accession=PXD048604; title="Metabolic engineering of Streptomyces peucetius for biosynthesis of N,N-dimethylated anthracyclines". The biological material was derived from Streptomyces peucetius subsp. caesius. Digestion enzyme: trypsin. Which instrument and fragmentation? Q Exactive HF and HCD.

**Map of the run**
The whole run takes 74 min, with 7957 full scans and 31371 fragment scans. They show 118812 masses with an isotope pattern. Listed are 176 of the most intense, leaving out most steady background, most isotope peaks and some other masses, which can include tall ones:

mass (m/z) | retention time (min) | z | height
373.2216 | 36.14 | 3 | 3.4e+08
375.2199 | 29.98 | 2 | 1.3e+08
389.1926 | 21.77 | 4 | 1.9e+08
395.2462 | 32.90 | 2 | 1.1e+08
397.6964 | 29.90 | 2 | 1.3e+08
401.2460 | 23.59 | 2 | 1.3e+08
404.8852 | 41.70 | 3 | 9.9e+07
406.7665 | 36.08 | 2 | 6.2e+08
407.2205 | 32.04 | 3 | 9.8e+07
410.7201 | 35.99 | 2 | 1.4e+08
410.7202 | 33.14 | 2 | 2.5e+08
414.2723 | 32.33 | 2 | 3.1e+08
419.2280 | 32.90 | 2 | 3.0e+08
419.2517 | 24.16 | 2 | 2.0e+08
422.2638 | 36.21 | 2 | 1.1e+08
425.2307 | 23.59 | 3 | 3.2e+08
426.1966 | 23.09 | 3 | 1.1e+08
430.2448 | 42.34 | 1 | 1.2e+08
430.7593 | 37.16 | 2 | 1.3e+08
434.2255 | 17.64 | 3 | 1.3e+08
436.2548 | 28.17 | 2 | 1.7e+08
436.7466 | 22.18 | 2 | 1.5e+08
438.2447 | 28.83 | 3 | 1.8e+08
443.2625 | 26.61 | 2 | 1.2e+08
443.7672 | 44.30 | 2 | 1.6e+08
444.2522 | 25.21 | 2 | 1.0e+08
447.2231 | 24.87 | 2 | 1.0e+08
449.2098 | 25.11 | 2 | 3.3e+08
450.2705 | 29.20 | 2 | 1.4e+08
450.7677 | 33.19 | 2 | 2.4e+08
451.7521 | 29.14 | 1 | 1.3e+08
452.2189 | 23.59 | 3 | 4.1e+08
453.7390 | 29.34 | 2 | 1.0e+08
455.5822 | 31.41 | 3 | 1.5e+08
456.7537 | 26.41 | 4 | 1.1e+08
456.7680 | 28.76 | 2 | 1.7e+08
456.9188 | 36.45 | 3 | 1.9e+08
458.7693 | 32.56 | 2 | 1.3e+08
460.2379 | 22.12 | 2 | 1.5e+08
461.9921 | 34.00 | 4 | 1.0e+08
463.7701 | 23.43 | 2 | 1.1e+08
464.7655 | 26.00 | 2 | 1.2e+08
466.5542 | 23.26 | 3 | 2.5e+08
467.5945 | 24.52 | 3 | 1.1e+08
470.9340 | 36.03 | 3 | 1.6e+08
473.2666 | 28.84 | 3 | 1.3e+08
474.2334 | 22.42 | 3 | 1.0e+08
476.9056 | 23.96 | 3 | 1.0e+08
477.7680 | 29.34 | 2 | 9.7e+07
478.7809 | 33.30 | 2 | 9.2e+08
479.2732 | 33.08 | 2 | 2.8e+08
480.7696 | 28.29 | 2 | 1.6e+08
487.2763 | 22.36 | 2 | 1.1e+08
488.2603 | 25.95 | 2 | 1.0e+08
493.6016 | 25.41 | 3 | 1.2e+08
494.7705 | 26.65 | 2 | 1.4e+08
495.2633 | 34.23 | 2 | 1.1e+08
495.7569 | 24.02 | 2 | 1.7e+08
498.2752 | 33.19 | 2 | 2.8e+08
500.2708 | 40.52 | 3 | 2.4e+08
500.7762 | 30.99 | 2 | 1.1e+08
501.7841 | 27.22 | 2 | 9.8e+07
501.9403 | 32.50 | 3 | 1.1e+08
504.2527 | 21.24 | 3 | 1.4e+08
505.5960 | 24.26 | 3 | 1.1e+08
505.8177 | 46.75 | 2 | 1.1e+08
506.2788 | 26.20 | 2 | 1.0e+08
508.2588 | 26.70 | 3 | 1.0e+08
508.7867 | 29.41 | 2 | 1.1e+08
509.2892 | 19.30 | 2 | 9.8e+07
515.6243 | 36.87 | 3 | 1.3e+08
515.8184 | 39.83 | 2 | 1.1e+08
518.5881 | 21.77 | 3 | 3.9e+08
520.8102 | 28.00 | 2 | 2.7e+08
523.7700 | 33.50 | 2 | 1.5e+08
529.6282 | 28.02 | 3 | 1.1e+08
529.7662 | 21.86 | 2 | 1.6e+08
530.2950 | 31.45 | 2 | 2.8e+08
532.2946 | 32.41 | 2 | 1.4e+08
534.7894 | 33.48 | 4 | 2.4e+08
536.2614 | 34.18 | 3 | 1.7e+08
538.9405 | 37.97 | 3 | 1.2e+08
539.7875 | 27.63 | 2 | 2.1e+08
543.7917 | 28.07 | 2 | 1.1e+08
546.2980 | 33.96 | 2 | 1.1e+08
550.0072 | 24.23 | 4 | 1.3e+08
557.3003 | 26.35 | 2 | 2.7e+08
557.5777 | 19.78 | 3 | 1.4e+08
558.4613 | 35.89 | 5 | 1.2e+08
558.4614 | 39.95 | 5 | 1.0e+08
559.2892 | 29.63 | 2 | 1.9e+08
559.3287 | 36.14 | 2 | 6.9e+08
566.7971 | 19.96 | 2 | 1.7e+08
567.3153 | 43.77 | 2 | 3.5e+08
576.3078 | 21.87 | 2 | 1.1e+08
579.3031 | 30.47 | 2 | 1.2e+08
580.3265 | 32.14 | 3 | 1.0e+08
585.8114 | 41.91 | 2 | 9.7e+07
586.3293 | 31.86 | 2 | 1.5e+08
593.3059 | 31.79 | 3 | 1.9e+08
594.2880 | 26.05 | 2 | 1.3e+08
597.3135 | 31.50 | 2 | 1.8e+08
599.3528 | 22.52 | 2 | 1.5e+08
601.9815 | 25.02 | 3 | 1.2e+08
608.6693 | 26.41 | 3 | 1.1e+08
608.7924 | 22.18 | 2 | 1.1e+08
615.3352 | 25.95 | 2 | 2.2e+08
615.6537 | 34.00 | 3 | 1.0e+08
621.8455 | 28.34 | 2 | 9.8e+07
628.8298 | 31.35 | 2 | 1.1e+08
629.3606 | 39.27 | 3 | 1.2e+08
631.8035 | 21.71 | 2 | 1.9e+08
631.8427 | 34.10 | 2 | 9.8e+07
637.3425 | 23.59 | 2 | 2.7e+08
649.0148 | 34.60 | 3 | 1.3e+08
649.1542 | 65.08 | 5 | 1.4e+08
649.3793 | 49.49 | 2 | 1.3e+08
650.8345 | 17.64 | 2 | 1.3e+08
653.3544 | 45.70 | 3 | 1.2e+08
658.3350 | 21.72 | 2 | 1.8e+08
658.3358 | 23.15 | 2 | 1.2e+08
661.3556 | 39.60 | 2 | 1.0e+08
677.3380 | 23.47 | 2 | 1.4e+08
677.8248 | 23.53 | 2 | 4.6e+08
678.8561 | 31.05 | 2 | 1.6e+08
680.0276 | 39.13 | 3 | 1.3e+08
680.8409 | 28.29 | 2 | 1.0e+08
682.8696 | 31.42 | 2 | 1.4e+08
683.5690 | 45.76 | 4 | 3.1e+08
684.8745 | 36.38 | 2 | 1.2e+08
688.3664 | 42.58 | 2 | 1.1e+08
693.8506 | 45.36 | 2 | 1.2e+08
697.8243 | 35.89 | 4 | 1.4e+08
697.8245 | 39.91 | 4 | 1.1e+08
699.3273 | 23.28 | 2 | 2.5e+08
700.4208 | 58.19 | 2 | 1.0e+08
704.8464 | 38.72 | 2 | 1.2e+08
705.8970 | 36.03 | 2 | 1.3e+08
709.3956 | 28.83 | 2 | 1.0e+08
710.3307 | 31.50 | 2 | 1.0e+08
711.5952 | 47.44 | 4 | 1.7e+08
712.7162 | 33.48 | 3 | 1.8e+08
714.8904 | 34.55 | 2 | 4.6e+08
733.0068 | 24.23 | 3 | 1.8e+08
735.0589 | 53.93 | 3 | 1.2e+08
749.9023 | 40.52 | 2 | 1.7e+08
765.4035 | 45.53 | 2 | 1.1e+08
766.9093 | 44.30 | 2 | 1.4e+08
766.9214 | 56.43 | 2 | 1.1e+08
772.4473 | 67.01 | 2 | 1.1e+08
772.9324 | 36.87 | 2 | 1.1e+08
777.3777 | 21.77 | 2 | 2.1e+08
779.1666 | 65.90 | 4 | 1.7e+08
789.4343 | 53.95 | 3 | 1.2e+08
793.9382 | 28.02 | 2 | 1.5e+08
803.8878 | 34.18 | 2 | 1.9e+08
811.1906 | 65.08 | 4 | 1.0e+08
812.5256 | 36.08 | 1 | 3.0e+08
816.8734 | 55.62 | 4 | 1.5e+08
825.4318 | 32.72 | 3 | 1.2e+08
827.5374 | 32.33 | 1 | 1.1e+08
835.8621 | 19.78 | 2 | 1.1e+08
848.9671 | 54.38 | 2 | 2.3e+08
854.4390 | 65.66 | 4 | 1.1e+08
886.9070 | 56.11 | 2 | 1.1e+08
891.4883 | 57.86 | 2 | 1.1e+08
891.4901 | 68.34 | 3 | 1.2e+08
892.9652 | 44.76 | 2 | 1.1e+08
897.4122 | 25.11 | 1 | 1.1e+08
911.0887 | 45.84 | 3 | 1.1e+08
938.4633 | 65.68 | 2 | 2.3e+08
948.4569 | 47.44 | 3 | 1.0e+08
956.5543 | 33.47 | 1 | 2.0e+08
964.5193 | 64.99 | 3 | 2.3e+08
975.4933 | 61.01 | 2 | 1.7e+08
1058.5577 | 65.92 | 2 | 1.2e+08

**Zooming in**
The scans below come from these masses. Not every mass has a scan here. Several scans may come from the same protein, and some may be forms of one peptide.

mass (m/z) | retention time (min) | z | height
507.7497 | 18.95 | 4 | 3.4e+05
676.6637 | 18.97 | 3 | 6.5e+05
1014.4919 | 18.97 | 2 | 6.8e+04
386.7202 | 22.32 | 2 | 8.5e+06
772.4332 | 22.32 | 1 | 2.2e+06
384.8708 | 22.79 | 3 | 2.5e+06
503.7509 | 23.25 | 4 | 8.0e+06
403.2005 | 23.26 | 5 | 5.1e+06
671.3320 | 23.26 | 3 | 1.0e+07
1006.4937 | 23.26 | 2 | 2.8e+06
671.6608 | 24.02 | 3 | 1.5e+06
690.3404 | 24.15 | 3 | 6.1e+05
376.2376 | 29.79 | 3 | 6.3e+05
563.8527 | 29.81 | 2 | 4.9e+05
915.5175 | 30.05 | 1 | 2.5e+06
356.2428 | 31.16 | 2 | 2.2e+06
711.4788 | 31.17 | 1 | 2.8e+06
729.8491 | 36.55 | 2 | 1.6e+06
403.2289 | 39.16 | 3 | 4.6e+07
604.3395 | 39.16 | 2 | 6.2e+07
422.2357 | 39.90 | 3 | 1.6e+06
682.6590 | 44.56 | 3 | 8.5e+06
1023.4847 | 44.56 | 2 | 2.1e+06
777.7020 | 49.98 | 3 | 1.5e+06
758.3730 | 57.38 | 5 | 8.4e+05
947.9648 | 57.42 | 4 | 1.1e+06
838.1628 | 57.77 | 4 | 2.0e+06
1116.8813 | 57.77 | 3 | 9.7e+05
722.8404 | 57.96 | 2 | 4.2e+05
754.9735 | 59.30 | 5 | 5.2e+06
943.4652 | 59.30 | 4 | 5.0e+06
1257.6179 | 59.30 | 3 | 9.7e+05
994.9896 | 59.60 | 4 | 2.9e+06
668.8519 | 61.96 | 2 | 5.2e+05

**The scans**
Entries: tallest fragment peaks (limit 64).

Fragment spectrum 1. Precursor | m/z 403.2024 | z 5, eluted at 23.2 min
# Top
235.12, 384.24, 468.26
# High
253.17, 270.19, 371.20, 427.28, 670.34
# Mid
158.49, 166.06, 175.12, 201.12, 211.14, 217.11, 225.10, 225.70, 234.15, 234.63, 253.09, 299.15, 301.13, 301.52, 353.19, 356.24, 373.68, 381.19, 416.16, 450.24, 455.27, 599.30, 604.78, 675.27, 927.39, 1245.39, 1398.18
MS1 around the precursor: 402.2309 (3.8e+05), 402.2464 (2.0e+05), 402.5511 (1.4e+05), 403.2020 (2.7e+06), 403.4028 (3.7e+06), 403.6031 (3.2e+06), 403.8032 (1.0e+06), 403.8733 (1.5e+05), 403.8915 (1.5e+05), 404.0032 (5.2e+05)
What each peak is: y2 (234.15), y3 (371.20), y4 (468.26), y4^2 (234.63), y5 (599.30), y6 (670.34), b2 (270.19), b3 (384.24), b4 (455.27), y3-H2O (353.19), y4-H2O (450.24), b2-NH3 (253.17), a3 (356.24), a4 (427.28), internal TV (201.12), internal HS (225.10), internal PH (235.12), internal HD (253.09), internal YH (301.13)
Candidates, best first:
1. LRNANSAYHDTVAMPHSK	probable, 90%

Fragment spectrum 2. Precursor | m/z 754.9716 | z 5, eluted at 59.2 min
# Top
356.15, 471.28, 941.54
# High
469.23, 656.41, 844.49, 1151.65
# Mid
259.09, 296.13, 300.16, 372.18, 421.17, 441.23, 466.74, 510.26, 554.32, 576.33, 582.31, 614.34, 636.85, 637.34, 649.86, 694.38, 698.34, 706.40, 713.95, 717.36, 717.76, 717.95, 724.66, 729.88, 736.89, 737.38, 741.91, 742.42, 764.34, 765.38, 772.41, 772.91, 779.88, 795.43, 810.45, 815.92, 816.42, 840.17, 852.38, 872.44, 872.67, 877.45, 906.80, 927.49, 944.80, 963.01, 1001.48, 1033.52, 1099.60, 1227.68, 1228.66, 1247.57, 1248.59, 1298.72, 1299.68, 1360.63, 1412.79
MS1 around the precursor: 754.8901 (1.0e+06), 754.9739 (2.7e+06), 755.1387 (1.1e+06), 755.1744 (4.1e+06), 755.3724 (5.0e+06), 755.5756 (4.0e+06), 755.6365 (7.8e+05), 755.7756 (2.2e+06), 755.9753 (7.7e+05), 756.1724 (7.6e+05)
What each peak is: y7 (844.49), y8 (941.54), y8^2 (471.28), y10 (1099.60), y12 (1227.68), y12^2 (614.34), y13 (1298.72), y13^2 (649.86), y14^2 (706.40), y15^2 (741.91), y16^2 (810.45), y18^2 (927.49), y19^2 (963.01), y34^5 (717.36), internal AHS (296.13), internal PEE (356.15), internal EEL (372.18), internal PEEL (469.23), internal PEELI (582.31), y15^2+i (742.42)
Candidates, best first:
1. TSPEELIAAAHSSC(cam)FNMAFSHALAGAGTPPTRLETK	probable, 90%

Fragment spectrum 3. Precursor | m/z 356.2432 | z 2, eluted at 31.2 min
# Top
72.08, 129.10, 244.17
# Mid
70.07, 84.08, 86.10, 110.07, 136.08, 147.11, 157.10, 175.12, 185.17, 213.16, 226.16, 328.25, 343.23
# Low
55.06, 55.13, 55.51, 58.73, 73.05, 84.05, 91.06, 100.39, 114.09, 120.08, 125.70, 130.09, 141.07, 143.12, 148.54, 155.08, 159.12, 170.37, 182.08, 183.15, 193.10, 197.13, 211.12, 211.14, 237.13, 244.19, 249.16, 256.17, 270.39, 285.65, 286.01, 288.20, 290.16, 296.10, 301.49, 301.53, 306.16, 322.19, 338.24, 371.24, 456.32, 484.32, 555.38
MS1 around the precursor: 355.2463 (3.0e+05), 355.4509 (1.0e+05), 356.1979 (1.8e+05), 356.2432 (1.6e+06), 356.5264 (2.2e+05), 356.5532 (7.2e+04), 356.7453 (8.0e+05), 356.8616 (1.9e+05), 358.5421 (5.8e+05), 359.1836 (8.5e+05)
What each peak is: y1 (147.11), y2 (244.17), y3 (343.23), y4 (456.32), y5 (555.38), b2 (157.10), b3 (256.17), y1-NH3 (130.09), y2-H2O (226.16), a2 (129.10), internal VI-CO (185.17), internal VP (197.13), internal VI (213.16), imm P (70.07), imm V (72.08), imm K-NH3 (84.08), imm L/I (86.10)
Candidates, best first:
1. GVVIVPK	confident, 99%

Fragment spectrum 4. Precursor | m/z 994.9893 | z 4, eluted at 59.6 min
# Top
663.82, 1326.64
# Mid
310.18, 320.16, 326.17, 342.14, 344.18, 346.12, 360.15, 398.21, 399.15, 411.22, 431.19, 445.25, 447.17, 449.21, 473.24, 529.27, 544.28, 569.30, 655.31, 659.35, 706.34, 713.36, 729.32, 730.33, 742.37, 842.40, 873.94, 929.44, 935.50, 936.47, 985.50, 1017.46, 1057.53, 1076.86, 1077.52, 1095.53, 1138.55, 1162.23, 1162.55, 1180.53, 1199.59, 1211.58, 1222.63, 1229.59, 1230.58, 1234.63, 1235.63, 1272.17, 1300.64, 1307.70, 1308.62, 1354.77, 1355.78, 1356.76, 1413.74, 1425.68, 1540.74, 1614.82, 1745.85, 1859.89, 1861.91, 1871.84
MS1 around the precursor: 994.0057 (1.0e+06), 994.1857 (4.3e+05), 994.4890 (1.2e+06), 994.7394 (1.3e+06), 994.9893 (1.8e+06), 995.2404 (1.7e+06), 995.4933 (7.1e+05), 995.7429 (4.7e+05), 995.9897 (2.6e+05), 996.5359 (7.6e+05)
What each peak is: y2 (310.18), y3 (411.22), y5 (569.30), y6 (729.32), y7 (842.40), y8 (929.44), y9 (1057.53), y9^2 (529.27), y11 (1229.59), y12 (1326.64), y12^2 (663.82), y13 (1425.68), y13^2 (713.36), y14 (1540.74), y17 (1871.84), y30^3 (1095.53), y31^3 (1138.55), y32^3 (1162.23), b3 (344.18), y11-H2O (1211.58), y12-H2O (1308.62), y12-NH3^2 (655.31), y22-NH3^2 (1230.58), b3-H2O (326.17), b4-H2O (473.24), b5-H2O (544.28), b7-H2O (730.33), b17-H2O^2 (936.47), b30-H2O^2 (1614.82), internal TFA (320.16), internal TED (346.12), internal PGDK (398.21), internal TTED (447.17), y32^3+i (1162.55)
Candidates, best first:
1. LETFAEGPVELVRGDEFTITTEDVPGDKSIC(cam)GTTYK via the M+2 peak	probable, 90%

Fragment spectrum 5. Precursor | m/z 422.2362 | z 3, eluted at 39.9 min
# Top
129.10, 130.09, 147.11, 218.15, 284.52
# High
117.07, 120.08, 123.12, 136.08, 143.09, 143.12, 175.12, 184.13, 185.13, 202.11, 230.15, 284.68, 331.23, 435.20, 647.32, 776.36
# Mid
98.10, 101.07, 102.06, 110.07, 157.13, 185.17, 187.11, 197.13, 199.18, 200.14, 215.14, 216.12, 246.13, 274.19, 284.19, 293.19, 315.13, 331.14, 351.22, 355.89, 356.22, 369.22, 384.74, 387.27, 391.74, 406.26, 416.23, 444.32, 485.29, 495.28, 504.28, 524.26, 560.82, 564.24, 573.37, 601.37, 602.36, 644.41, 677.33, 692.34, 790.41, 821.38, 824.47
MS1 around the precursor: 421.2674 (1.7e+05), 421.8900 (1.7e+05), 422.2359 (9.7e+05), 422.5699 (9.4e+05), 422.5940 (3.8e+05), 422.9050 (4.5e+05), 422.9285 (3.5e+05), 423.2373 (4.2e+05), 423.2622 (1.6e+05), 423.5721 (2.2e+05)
What each peak is: y1 (147.11), y2 (218.15), y3 (331.23), y4 (444.32), y5 (573.37), y8^2 (504.28), y9^2 (560.82), b5 (692.34), b6 (821.38), y1-H2O (129.10), y1-NH3 (130.09), y2-H2O (200.14), y8-H2O^2 (495.28), a1 (117.07), a2 (230.15), p-H2O^3 (416.23), internal ELL (356.22), internal RYD (435.20), internal RYDE (564.24), imm E (102.06), imm Y (136.08)
Candidates, best first:
1. (cam)-SIRYDELLAK	probable, 85%

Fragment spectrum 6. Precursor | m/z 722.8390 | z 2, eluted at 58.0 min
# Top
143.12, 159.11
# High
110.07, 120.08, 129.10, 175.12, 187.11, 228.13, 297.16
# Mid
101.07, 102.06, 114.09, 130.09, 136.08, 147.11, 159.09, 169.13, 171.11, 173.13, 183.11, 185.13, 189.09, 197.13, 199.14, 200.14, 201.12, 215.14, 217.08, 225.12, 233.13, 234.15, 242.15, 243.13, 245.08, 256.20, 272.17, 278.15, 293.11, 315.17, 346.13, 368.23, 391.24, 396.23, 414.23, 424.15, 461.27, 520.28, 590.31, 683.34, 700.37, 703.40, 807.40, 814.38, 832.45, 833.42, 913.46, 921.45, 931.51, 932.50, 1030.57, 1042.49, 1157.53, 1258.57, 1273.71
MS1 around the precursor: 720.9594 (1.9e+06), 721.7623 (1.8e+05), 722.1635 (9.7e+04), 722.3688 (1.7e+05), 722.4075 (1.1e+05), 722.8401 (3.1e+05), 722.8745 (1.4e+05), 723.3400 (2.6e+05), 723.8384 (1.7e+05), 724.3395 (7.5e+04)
What each peak is: y1 (147.11), y2 (278.15), y3 (391.24), y4 (520.28), y5 (683.34), y6 (814.38), y7 (913.46), y8 (1042.49), y9 (1157.53), y10 (1258.57), b2 (187.11), y1-H2O (129.10), y1-NH3 (130.09), a2 (159.11), internal TDE (346.13), internal MYE (424.15), imm E (102.06), imm Y (136.08)
Candidates, best first:
1. SVTDEVMYEIMK	confident, 99%

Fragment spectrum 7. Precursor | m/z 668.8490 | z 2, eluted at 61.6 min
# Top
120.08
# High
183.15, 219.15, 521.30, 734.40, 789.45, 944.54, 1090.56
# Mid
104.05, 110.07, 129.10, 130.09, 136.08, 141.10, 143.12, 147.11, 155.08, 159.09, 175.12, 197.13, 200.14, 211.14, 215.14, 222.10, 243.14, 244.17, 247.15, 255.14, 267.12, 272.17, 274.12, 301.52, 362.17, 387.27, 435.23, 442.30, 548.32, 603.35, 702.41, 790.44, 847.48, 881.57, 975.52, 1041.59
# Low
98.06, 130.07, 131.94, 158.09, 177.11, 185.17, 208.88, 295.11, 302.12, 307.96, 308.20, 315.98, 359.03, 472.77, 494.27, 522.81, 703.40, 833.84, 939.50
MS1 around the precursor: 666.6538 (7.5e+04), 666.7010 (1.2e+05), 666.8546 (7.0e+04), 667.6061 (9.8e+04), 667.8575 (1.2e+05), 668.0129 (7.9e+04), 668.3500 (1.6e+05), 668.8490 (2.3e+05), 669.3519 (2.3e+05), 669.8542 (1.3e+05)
What each peak is: y1 (175.12), y3 (387.27), y5 (603.35), y6 (702.41), y7 (789.45), y8 (975.52), y9 (1090.56), b2 (247.15), b3 (362.17), y1-NH3 (158.09), a2 (219.15), imm F (120.08), imm W (159.09)
Candidates, best first:
1. FVDWSVTDVLR	confident, 98%

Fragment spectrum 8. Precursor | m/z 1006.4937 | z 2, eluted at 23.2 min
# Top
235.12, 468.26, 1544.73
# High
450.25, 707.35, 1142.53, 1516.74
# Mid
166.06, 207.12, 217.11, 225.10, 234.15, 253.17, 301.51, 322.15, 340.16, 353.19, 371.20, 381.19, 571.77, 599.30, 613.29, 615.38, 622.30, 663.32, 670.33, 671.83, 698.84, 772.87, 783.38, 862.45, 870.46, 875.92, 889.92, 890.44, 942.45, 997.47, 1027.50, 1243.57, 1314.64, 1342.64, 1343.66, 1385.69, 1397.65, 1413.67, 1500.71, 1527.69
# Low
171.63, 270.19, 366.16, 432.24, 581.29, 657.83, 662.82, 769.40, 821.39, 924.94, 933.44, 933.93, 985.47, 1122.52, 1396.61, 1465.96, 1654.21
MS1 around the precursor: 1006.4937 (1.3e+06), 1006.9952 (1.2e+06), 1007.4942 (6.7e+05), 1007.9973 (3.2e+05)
The same neutral mass as scan 1, in a different charge state and at about the same time. The peaks in common include that scan's b2, y2, y3, y4, y5 and y6.
What each peak is: y2 (234.15), y3 (371.20), y4 (468.26), y5 (599.30), y6 (670.33), y7 (769.40), y8 (870.46), y9 (985.47), y10 (1122.52), b2 (270.19), b8 (890.44), b9 (1027.50), b10 (1142.53), b10^2 (571.77), b11 (1243.57), b11^2 (622.30), b12 (1342.64), b12^2 (671.83), b13 (1413.67), b13^2 (707.35), b14 (1544.73), b14^2 (772.87), b15^2 (821.39), b16^2 (889.92), b17^2 (933.44), y3-H2O (353.19), y4-H2O (450.25), y5-H2O (581.29), b2-NH3 (253.17), b11-H2O^2 (613.29), b12-H2O^2 (662.82), b12-NH3^2 (663.32), b13-NH3^2 (698.84), b14-NH3 (1527.69), b17-NH3^2 (924.94), a8 (862.45), a13 (1385.69), a14 (1516.74), p-H2O^2 (997.47), internal PH-CO (207.12), internal HS (225.10), internal PH (235.12), internal PHS (322.15), internal MPH (366.16)
Candidates, best first:
1. LRNANSAYHDTVAMPHSK	confident, 99%

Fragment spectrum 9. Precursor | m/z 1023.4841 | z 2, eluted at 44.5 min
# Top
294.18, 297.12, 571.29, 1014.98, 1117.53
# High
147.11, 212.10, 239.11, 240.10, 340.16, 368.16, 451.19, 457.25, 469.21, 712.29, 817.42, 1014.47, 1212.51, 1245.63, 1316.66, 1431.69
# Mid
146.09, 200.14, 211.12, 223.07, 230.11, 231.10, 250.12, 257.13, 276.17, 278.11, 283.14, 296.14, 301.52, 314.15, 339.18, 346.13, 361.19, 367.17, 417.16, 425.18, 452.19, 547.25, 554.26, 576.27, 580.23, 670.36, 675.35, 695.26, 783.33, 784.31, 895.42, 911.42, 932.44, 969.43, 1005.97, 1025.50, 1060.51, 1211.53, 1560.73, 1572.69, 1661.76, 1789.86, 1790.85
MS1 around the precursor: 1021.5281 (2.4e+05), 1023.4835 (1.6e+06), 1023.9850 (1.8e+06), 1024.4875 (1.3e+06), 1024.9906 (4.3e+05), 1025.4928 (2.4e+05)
What each peak is: y1 (147.11), y2 (294.18), y3 (457.25), y4 (571.29), y5 (670.36), y6 (817.42), y7 (932.44), y9 (1060.51), y10 (1117.53), y11 (1245.63), y12 (1316.66), y13 (1431.69), y14 (1560.73), y15 (1661.76), y17 (1789.86), y17^2 (895.42), b2 (257.13), b3 (314.15), y2-H2O (276.17), y4-NH3 (554.26), b2-H2O (239.11), b2-NH3 (240.10), b3-H2O (296.14), b3-NH3 (297.12), b4-H2O (367.17), b4-NH3 (368.16), b5-NH3 (469.21), b7-H2O (712.29), b8-H2O (783.33), b8-NH3 (784.31), b9-H2O (911.42), b10-NH3 (969.43), b13-H2O (1211.53), b13-NH3 (1212.51), b16-NH3 (1572.69), p-H2O^2 (1014.47), p-NH3^2 (1014.98), internal AK (200.14), internal GAT-H2O (212.10), internal GAT (230.11), internal TE (231.10), internal NY-CO (250.12), internal NY (278.11), internal TED (346.13), internal FVN (361.19), internal ATED (417.16), internal NYF (425.18), y17+i (1790.85)
Candidates, best first:
1. QQGATEDAKGGADFVNYFK	confident, 99%

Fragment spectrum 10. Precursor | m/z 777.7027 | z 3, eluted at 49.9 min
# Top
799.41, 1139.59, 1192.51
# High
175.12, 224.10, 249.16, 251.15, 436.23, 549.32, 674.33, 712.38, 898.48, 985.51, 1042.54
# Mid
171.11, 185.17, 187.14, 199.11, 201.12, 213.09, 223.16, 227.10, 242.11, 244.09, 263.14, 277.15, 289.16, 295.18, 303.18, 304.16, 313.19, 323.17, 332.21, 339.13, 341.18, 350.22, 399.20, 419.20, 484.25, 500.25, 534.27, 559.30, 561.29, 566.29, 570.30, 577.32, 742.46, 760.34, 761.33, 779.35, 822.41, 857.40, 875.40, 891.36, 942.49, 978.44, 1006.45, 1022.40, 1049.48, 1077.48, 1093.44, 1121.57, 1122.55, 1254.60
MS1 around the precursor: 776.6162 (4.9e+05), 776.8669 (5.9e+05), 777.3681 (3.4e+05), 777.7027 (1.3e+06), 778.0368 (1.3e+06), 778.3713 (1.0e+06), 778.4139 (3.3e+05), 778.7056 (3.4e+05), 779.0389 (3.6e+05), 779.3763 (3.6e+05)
What each peak is: y1 (175.12), y2 (289.16), y3 (436.23), y4 (549.32), y5 (712.38), y6 (799.41), y7 (898.48), y8 (985.51), y9 (1042.54), y10 (1139.59), y10^2 (570.30), b2 (171.11), b5 (559.30), b6 (674.33), b9 (875.40), b10 (1006.45), b11 (1077.48), b12 (1192.51), y8-H2O^2 (484.25), y10-H2O (1121.57), y10-H2O^2 (561.29), b9-H2O (857.40), a11 (1049.48), internal DP (213.09), internal PGS-H2O (224.10), internal PGS (242.11), internal YL-CO (249.16), internal YL (277.15), internal PGSV (341.18)
Candidates, best first:
1. VAMTRN(deam)GGSMADPGSVSYLFNR	confident, 98%

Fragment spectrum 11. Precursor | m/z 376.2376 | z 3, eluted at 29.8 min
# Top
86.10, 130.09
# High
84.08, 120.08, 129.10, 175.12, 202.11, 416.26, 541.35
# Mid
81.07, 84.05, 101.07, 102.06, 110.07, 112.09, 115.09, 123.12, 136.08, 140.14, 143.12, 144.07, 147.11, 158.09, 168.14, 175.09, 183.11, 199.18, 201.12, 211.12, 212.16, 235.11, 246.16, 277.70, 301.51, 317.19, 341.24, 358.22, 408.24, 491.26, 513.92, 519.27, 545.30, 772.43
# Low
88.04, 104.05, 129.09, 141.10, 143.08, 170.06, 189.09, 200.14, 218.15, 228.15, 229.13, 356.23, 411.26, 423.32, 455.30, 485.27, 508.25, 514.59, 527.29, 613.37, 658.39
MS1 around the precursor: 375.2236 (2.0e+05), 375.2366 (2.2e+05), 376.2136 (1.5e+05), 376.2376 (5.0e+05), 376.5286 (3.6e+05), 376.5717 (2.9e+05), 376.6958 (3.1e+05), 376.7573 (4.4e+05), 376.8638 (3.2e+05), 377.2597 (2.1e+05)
What each peak is: y1 (175.12), y2 (246.16), y3 (317.19), y4 (416.26), y5 (545.30), y6 (658.39), y7 (772.43), y1-NH3 (158.09), y2-H2O (228.15), y2-NH3 (229.13), a2 (199.18), internal IKN (356.23), internal KNIE (485.27), imm E-H2O (84.05), imm K-NH3 (84.08), imm L/I (86.10), imm E (102.06), imm R-NH3 (112.09)
Candidates, best first:
1. LIKNIEVAAR	confident, 99%

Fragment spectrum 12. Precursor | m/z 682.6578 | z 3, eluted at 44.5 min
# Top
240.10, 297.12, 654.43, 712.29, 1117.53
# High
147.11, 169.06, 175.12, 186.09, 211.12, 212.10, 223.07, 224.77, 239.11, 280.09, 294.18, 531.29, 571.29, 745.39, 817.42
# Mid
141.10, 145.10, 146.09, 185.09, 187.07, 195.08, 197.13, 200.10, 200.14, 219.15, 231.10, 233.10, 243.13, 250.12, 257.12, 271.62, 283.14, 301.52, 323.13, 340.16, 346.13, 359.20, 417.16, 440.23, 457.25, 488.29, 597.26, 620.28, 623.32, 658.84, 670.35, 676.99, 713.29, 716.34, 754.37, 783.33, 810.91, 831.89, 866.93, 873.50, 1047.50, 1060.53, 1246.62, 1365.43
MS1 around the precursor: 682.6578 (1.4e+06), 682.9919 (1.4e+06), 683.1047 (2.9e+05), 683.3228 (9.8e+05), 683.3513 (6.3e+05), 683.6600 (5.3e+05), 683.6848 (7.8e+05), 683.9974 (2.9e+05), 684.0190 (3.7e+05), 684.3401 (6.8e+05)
The same neutral mass as scan 9, in a different charge state and at about the same time. Shared peaks include that scan's y1, y2, y3, y4, y5, y6, y9 and y10.
What each peak is: y1 (147.11), y2 (294.18), y3 (457.25), y4 (571.29), y5 (670.35), y6 (817.42), y9 (1060.53), y10 (1117.53), y11^2 (623.32), y12^2 (658.84), y13^2 (716.34), y16^2 (866.93), b2 (257.12), b2-H2O (239.11), b2-NH3 (240.10), b3-NH3 (297.12), b6-H2O (597.26), b7-H2O (712.29), b7-NH3 (713.29), b8-H2O (783.33), p-NH3^3 (676.99), internal QG (186.09), internal DA (187.07), internal AK (200.14), internal TE (231.10), internal TED (346.13), internal ATED (417.16)
Candidates, best first:
1. QQGATEDAKGGADFVNYFK	confident, 99%

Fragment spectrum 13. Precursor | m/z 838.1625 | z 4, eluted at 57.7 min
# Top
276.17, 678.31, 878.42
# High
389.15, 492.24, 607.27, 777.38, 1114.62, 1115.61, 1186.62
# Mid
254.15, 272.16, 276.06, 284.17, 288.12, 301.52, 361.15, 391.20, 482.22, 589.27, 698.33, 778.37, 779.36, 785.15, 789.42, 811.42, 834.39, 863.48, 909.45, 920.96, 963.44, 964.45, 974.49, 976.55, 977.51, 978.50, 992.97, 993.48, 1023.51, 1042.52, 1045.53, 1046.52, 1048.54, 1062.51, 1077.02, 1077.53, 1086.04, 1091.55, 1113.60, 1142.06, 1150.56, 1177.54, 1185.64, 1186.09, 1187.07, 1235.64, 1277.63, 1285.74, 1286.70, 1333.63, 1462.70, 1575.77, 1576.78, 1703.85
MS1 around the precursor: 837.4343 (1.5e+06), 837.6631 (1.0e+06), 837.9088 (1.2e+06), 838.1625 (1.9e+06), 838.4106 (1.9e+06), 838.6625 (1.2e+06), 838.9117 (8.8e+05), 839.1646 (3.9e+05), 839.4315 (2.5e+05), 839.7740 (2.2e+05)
What each peak is: y2 (276.17), y3 (391.20), y4 (492.24), y5 (607.27), y6 (678.31), y7 (777.38), y8 (878.42), y9 (977.51), y10 (1048.54), b7 (834.39), b8 (963.44), b8^2 (482.22), b9 (1062.51), b10 (1177.54), b10^2 (589.27), b13 (1462.70), b14 (1575.77), b15 (1703.85), b16^2 (920.96), b17^2 (964.45), b18^2 (992.97), b19^2 (1042.52), b20^2 (1086.04), b21^2 (1150.56), b22^2 (1186.09), b20-H2O^2 (1077.02), b20-NH3^2 (1077.53), b21-NH3^2 (1142.06), b24-NH3^2 (1277.63), internal AVT-H2O (254.15), internal AVT (272.16), internal DAT (288.12), b18^2+i (993.48), b14+i (1576.78)
Candidates, best first:
1. GFRVEMNEVDATLLQHSGVSEAVTVADTDTR via the M+2 peak	confident, 99%

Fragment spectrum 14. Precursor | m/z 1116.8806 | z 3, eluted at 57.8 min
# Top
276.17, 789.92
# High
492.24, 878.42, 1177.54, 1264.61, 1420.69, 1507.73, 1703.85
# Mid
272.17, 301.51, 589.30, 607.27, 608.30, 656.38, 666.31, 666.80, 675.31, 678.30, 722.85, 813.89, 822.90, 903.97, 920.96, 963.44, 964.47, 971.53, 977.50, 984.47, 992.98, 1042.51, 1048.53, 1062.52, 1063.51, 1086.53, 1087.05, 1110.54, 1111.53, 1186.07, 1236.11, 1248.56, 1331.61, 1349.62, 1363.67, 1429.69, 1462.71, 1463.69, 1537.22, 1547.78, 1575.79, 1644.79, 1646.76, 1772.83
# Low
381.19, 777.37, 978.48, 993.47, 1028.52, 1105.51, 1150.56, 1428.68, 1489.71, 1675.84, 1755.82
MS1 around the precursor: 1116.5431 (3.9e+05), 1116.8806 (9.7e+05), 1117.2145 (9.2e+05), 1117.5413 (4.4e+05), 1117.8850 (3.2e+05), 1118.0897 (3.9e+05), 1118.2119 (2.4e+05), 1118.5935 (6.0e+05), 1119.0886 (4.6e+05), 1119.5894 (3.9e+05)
What each peak is: y2 (276.17), y4 (492.24), y5 (607.27), y6 (678.30), y7 (777.37), y8 (878.42), y9 (977.50), y10 (1048.53), y12 (1264.61), y13 (1363.67), y14 (1420.69), y15 (1507.73), y16 (1644.79), y16^2 (822.90), y17 (1772.83), b5 (589.30), b8 (963.44), b9 (1062.52), b10 (1177.54), b11 (1248.56), b12 (1349.62), b12^2 (675.31), b13 (1462.71), b14 (1575.79), b15 (1703.85), b16^2 (920.96), b17^2 (964.47), b18^2 (992.98), b19^2 (1042.51), b21^2 (1150.56), b22^2 (1186.07), b27^2 (1428.68), y15-H2O (1489.71), y16-H2O^2 (813.89), y17-NH3 (1755.82), b12-H2O (1331.61), b12-H2O^2 (666.31), b12-NH3^2 (666.80), b13-H2O^2 (722.85), b18-NH3^2 (984.47), a14 (1547.78), p-H2O^3 (1110.54), internal HSGV (381.19)
Candidates, best first:
1. GFRVEMNEVDATLLQHSGVSEAVTVADTDTR via the M+1 peak	confident, 99%

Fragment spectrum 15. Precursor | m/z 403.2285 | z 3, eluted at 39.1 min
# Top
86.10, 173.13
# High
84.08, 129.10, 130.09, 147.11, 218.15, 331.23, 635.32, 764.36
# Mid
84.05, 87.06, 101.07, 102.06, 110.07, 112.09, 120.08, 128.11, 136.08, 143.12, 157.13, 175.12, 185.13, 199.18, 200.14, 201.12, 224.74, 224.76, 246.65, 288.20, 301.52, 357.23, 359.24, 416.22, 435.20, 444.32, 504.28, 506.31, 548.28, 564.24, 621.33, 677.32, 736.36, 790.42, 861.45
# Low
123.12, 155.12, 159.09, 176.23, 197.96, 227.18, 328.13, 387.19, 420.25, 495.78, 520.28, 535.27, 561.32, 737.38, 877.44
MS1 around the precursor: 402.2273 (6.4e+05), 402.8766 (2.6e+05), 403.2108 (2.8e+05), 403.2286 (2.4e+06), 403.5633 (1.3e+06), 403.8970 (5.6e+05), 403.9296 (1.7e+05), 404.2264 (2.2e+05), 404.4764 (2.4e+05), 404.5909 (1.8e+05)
Compared with scan 5, the neutral mass is about 57.02 Da lighter. Shared peaks include scan 5's y1, y2, y3, y4 and y8^2. Moved by the same mass: that scan's b5 to 635.32, b6 to 764.36.
What each peak is: y1 (147.11), y2 (218.15), y3 (331.23), y4 (444.32), y8^2 (504.28), b2 (201.12), b3 (357.23), b4 (520.28), b5 (635.32), b6 (764.36), b7 (877.44), b8^2 (495.78), y1-H2O (129.10), y1-NH3 (130.09), y2-H2O (200.14), a2 (173.13), a6 (736.36), internal LA-CO (157.13), internal LA (185.13), internal LL-CO (199.18), internal LL (227.18), internal RYD (435.20), internal IRYD (548.28), internal RYDE (564.24), imm E-H2O (84.05), imm K-NH3 (84.08), imm L/I (86.10), imm E (102.06), imm R-NH3 (112.09), imm Y (136.08)
Candidates, best first:
1. SIRYDELLAK	confident, 99%

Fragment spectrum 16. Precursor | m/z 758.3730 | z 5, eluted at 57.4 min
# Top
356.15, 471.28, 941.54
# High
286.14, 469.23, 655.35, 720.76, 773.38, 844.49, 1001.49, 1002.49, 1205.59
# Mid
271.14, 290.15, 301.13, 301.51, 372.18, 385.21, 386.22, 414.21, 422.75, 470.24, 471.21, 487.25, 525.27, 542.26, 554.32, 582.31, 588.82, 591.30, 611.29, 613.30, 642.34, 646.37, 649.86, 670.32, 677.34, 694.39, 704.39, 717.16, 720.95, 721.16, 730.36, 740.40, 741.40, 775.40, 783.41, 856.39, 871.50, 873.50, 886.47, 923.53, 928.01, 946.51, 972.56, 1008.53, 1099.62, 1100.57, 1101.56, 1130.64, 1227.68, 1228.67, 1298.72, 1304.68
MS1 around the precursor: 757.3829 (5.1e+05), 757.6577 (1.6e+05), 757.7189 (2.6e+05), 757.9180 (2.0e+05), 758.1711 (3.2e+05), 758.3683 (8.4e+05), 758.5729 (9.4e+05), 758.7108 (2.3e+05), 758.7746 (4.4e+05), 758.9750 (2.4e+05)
What each peak is: y7 (844.49), y7^2 (422.75), y8 (941.54), y8^2 (471.28), y10 (1099.62), y12 (1227.68), y13 (1298.72), y13^2 (649.86), y19^3 (642.34), b3 (286.14), y8-H2O (923.53), internal PEE (356.15), internal EEL (372.18), internal PEELI (582.31), internal PPTRLE (694.39)
Candidates, best first:
1. TSPEELIAAAHSSC(cam)FNM(ox)AFSHALAGAGTPPTRLETK via the M+1 peak	possible, 55%

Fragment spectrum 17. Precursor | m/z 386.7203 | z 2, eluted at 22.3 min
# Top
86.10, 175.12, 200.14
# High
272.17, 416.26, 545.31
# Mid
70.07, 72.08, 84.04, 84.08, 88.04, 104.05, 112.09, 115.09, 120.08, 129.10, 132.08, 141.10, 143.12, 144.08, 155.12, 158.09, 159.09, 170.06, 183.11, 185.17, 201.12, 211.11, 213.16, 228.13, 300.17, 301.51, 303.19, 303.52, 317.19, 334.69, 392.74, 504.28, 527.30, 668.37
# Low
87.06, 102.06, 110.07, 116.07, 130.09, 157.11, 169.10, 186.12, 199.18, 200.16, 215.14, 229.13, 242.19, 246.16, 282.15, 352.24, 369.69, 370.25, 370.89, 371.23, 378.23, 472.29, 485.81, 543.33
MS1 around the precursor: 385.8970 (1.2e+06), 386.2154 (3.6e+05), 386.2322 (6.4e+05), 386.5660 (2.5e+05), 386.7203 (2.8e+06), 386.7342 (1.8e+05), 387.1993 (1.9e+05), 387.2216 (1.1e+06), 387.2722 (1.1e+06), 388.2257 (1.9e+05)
Against scan 11, the neutral mass is about 354.26 Da lighter. Recurring here: that scan's y1, y2, y3, y4 and y5.
What each peak is: y1 (175.12), y2 (246.16), y3 (317.19), y4 (416.26), y5 (545.31), b2 (228.13), y1-H2O (157.11), y1-NH3 (158.09), y2-NH3 (229.13), y3-NH3 (300.17), y5-H2O (527.30), b2-NH3 (211.11), a1 (87.06), a2 (200.14), imm V (72.08), imm E-H2O (84.04), imm L/I (86.10), imm E (102.06), imm R-NH3 (112.09)
Candidates, best first:
1. NIEVAAR	confident, 98%

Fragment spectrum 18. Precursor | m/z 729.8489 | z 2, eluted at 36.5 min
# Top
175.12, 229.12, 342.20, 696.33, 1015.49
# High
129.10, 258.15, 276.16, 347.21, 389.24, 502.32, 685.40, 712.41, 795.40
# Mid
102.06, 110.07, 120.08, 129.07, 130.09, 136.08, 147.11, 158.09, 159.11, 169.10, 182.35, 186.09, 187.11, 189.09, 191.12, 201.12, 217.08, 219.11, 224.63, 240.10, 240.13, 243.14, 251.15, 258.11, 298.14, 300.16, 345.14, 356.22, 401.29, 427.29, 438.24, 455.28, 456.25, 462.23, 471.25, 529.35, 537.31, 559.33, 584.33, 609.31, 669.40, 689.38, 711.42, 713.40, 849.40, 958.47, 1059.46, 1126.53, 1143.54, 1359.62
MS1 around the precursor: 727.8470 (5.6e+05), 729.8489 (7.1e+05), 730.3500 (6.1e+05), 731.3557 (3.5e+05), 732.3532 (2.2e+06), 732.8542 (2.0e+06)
What each peak is: y1 (175.12), y3 (347.21), y4 (462.23), y5 (609.31), y6 (696.33), y7 (795.40), y8 (958.47), y9 (1015.49), y10 (1143.54), y12 (1359.62), b2 (187.11), y1-NH3 (158.09), y10-NH3 (1126.53), b2-H2O (169.10), b3-H2O (298.14), a2 (159.11), internal SEQ (345.14), imm E (102.06), imm F (120.08), imm Y (136.08)
Candidates, best first:
1. VSEQGYVSFDTAR	confident, 99%

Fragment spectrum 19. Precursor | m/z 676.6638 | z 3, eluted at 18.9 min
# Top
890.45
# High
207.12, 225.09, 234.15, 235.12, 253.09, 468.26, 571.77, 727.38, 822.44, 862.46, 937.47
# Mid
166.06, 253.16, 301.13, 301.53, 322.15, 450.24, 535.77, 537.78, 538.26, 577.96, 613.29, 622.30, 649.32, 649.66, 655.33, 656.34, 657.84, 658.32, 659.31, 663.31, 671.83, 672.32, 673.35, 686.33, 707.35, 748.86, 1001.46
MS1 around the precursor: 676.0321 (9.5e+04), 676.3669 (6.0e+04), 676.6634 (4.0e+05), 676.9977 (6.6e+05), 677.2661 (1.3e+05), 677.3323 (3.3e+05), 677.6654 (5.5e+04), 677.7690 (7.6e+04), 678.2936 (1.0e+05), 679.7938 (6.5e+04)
Against scan 1, this peptide measures about 15.99 Da heavier. The peaks in common include that scan's y2 and y4. Shifted by that mass: scan 1's y6 to 686.33.
What each peak is: y2 (234.15), y4 (468.26), y6 (686.33), y9 (1001.46), b6 (656.34), b7 (727.38), b8 (890.45), b10^2 (571.77), b11^2 (622.30), b12^2 (671.83), b13^2 (707.35), y4-H2O (450.24), b2-NH3 (253.16), b11-H2O^2 (613.29), b12-NH3^2 (663.31), a8 (862.46), p-CH4SO^3 (655.33), internal PH-CO (207.12), internal PH (235.12), internal HD (253.09), internal YH (301.13), internal PHS (322.15)
Candidates, best first:
1. LRNANSAYHDTVAM(ox)PHSK	confident, 99%

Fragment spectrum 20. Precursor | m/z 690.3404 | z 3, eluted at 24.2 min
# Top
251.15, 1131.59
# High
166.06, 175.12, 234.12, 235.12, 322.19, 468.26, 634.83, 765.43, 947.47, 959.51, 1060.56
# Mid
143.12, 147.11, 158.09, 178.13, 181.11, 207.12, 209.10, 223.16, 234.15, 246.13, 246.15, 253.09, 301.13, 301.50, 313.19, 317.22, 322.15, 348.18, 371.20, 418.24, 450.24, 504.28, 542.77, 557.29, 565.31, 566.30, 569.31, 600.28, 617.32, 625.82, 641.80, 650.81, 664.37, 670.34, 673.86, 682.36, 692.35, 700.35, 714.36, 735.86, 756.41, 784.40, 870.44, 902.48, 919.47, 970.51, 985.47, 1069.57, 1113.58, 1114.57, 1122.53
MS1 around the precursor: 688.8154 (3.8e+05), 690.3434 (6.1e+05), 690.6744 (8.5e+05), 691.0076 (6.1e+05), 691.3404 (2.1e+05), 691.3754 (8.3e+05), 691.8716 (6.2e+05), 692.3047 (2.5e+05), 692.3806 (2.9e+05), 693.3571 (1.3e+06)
What each peak is: y1 (147.11), y2 (234.15), y3 (371.20), y4 (468.26), y6 (670.34), y8 (870.44), y9 (985.47), y10 (1122.53), b7 (784.40), b8 (947.47), b9^2 (542.77), b10^2 (600.28), b11^2 (650.81), b12^2 (700.35), b13^2 (735.86), y4-H2O (450.24), b6-H2O^2 (348.18), b11-H2O^2 (641.80), a1 (143.12), a8 (919.47), internal PHS (322.15)
Candidates, best first:
1. (cam)-LRNANSAYHDTVAMPHSK	possible, 45%

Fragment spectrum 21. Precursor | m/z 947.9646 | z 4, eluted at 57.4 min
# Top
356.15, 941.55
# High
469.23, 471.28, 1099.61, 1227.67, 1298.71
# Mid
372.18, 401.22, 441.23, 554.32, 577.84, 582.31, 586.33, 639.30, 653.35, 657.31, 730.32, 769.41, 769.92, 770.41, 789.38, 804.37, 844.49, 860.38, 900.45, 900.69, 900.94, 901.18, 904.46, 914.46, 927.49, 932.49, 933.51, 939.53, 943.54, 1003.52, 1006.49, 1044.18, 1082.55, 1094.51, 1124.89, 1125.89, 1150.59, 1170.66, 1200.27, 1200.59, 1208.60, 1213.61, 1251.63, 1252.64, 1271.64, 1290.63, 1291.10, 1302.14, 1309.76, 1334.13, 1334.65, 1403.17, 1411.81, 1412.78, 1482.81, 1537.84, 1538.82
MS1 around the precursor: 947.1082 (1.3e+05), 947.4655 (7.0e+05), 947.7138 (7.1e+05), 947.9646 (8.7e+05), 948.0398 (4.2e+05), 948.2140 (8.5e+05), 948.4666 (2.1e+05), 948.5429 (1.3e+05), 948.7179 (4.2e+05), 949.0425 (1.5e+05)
What each peak is: y7 (844.49), y8 (941.55), y8^2 (471.28), y10 (1099.61), y11 (1170.66), y12 (1227.67), y13 (1298.71), y14 (1411.81), y15 (1482.81), y18^2 (927.49), y24^2 (1290.63), y25^2 (1334.13), y29^3 (1006.49), y30^3 (1044.18), y32^3 (1124.89), y34^3 (1200.27), y34^4 (900.45), b6 (657.31), y25-CH4SO^2 (1302.14), b6-H2O (639.30), internal PEE (356.15), internal EEL (372.18), internal PEEL (469.23), internal PEELI (582.31), internal PEELIA (653.35), y34^4+i (900.69), y34^4+2i (900.94), y34^4+3i (901.18)
Candidates, best first:
1. TSPEELIAAAHSSC(cam)FNM(ox)AFSHALAGAGTPPTRLETK via the M+2 peak	probable, 85%

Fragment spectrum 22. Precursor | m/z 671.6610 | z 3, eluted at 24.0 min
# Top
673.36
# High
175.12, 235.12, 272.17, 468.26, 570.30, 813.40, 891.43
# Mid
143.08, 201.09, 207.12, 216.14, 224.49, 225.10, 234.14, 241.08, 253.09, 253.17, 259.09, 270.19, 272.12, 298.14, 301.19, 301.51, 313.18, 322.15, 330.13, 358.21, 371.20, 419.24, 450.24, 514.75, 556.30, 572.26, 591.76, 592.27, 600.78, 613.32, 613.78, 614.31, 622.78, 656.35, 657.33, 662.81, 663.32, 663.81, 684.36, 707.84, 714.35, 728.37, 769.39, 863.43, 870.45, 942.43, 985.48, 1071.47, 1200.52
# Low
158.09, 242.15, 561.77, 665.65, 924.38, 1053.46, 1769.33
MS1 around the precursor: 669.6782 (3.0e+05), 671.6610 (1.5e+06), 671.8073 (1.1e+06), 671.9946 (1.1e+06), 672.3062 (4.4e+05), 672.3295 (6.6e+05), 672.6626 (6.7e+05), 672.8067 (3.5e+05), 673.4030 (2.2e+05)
Against scan 1, the neutral mass is about 0.99 Da heavier. The peaks in common include scan 1's b2, y2, y3 and y4.
What each peak is: y2 (234.14), y3 (371.20), y4 (468.26), y7 (769.39), y8 (870.45), y9 (985.48), y10^2 (561.77), b2 (270.19), b5 (570.30), b6 (657.33), b7 (728.37), b8 (891.43), b9^2 (514.75), b10^2 (572.26), b11^2 (622.78), b13^2 (707.84), y2-H2O (216.14), y4-H2O (450.24), b2-NH3 (253.17), b11-H2O^2 (613.78), b12-NH3^2 (663.81), a8 (863.43), p-H2O^3 (665.65), internal PHS (322.15)
Candidates, best first:
1. LRNAN(deam)SAYHDTVAMPHSK	likely, 75%
2. LRN(deam)ANSAYHDTVAMPHSK	unlikely, 20%

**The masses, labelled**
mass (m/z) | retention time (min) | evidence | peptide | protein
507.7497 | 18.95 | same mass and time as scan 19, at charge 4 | LRNANSAYHDTVAM(ox)PHSK | -
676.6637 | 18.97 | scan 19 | LRNANSAYHDTVAM(ox)PHSK | -
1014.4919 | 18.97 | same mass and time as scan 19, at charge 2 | LRNANSAYHDTVAM(ox)PHSK | -
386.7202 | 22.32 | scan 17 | NIEVAAR | Probable transcriptional regulatory protein OGH68_06250 (A0ABY6I4B4)
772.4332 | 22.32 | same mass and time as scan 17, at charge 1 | NIEVAAR | Probable transcriptional regulatory protein OGH68_06250 (A0ABY6I4B4)
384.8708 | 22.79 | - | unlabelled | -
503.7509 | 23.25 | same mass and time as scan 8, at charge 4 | LRNANSAYHDTVAMPHSK | -
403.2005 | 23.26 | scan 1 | LRNANSAYHDTVAMPHSK | -
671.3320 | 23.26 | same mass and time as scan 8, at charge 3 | LRNANSAYHDTVAMPHSK | -
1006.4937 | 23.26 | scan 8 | LRNANSAYHDTVAMPHSK | -
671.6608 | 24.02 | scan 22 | LRNAN(deam)SAYHDTVAMPHSK (site uncertain) | -
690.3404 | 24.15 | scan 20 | (cam)-LRNANSAYHDTVAMPHSK (only a guess) | -
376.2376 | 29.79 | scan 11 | LIKNIEVAAR | Probable transcriptional regulatory protein OGH68_06250 (A0ABY6I4B4)
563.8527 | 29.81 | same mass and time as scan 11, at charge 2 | LIKNIEVAAR | Probable transcriptional regulatory protein OGH68_06250 (A0ABY6I4B4)
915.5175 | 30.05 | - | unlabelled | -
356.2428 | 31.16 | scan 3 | GVVIVPK | Probable transcriptional regulatory protein OGH68_06250 (A0ABY6I4B4)
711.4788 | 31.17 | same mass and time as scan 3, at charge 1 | GVVIVPK | Probable transcriptional regulatory protein OGH68_06250 (A0ABY6I4B4)
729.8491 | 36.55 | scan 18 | VSEQGYVSFDTAR | -
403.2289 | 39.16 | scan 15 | SIRYDELLAK | -
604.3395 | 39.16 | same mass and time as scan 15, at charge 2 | SIRYDELLAK | -
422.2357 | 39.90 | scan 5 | (cam)-SIRYDELLAK | -
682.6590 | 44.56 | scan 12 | QQGATEDAKGGADFVNYFK | -
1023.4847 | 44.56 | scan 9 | QQGATEDAKGGADFVNYFK | -
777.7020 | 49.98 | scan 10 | VAMTRN(deam)GGSMADPGSVSYLFNR | Probable transcriptional regulatory protein OGH68_06250 (A0ABY6I4B4)
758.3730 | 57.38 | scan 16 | TSPEELIAAAHSSC(cam)FNM(ox)AFSHALAGAGTPPTRLETK via the M+1 peak (uncertain) | -
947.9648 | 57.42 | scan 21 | TSPEELIAAAHSSC(cam)FNM(ox)AFSHALAGAGTPPTRLETK via the M+2 peak | -
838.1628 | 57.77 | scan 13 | GFRVEMNEVDATLLQHSGVSEAVTVADTDTR via the M+2 peak | -
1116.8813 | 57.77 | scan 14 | GFRVEMNEVDATLLQHSGVSEAVTVADTDTR via the M+1 peak | -
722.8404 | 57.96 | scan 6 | SVTDEVMYEIMK | 1-acyl-sn-glycerol-3-phosphate acyltransferase (A0ABY6IHG3)
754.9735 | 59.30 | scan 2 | TSPEELIAAAHSSC(cam)FNMAFSHALAGAGTPPTRLETK | -
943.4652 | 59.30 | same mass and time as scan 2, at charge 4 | TSPEELIAAAHSSC(cam)FNMAFSHALAGAGTPPTRLETK | -
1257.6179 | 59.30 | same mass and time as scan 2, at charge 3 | TSPEELIAAAHSSC(cam)FNMAFSHALAGAGTPPTRLETK | -
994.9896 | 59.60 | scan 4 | LETFAEGPVELVRGDEFTITTEDVPGDKSIC(cam)GTTYK via the M+2 peak | -
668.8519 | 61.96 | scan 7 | FVDWSVTDVLR | -

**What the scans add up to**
- Scans 3, 10, 11 and 17: 4 peptides of Probable transcriptional regulatory protein OGH68_06250 (OGH68_06250, A0ABY6I4B4). These scans cover residues 28-37, 116-137 and 139-145 of its 250 residues.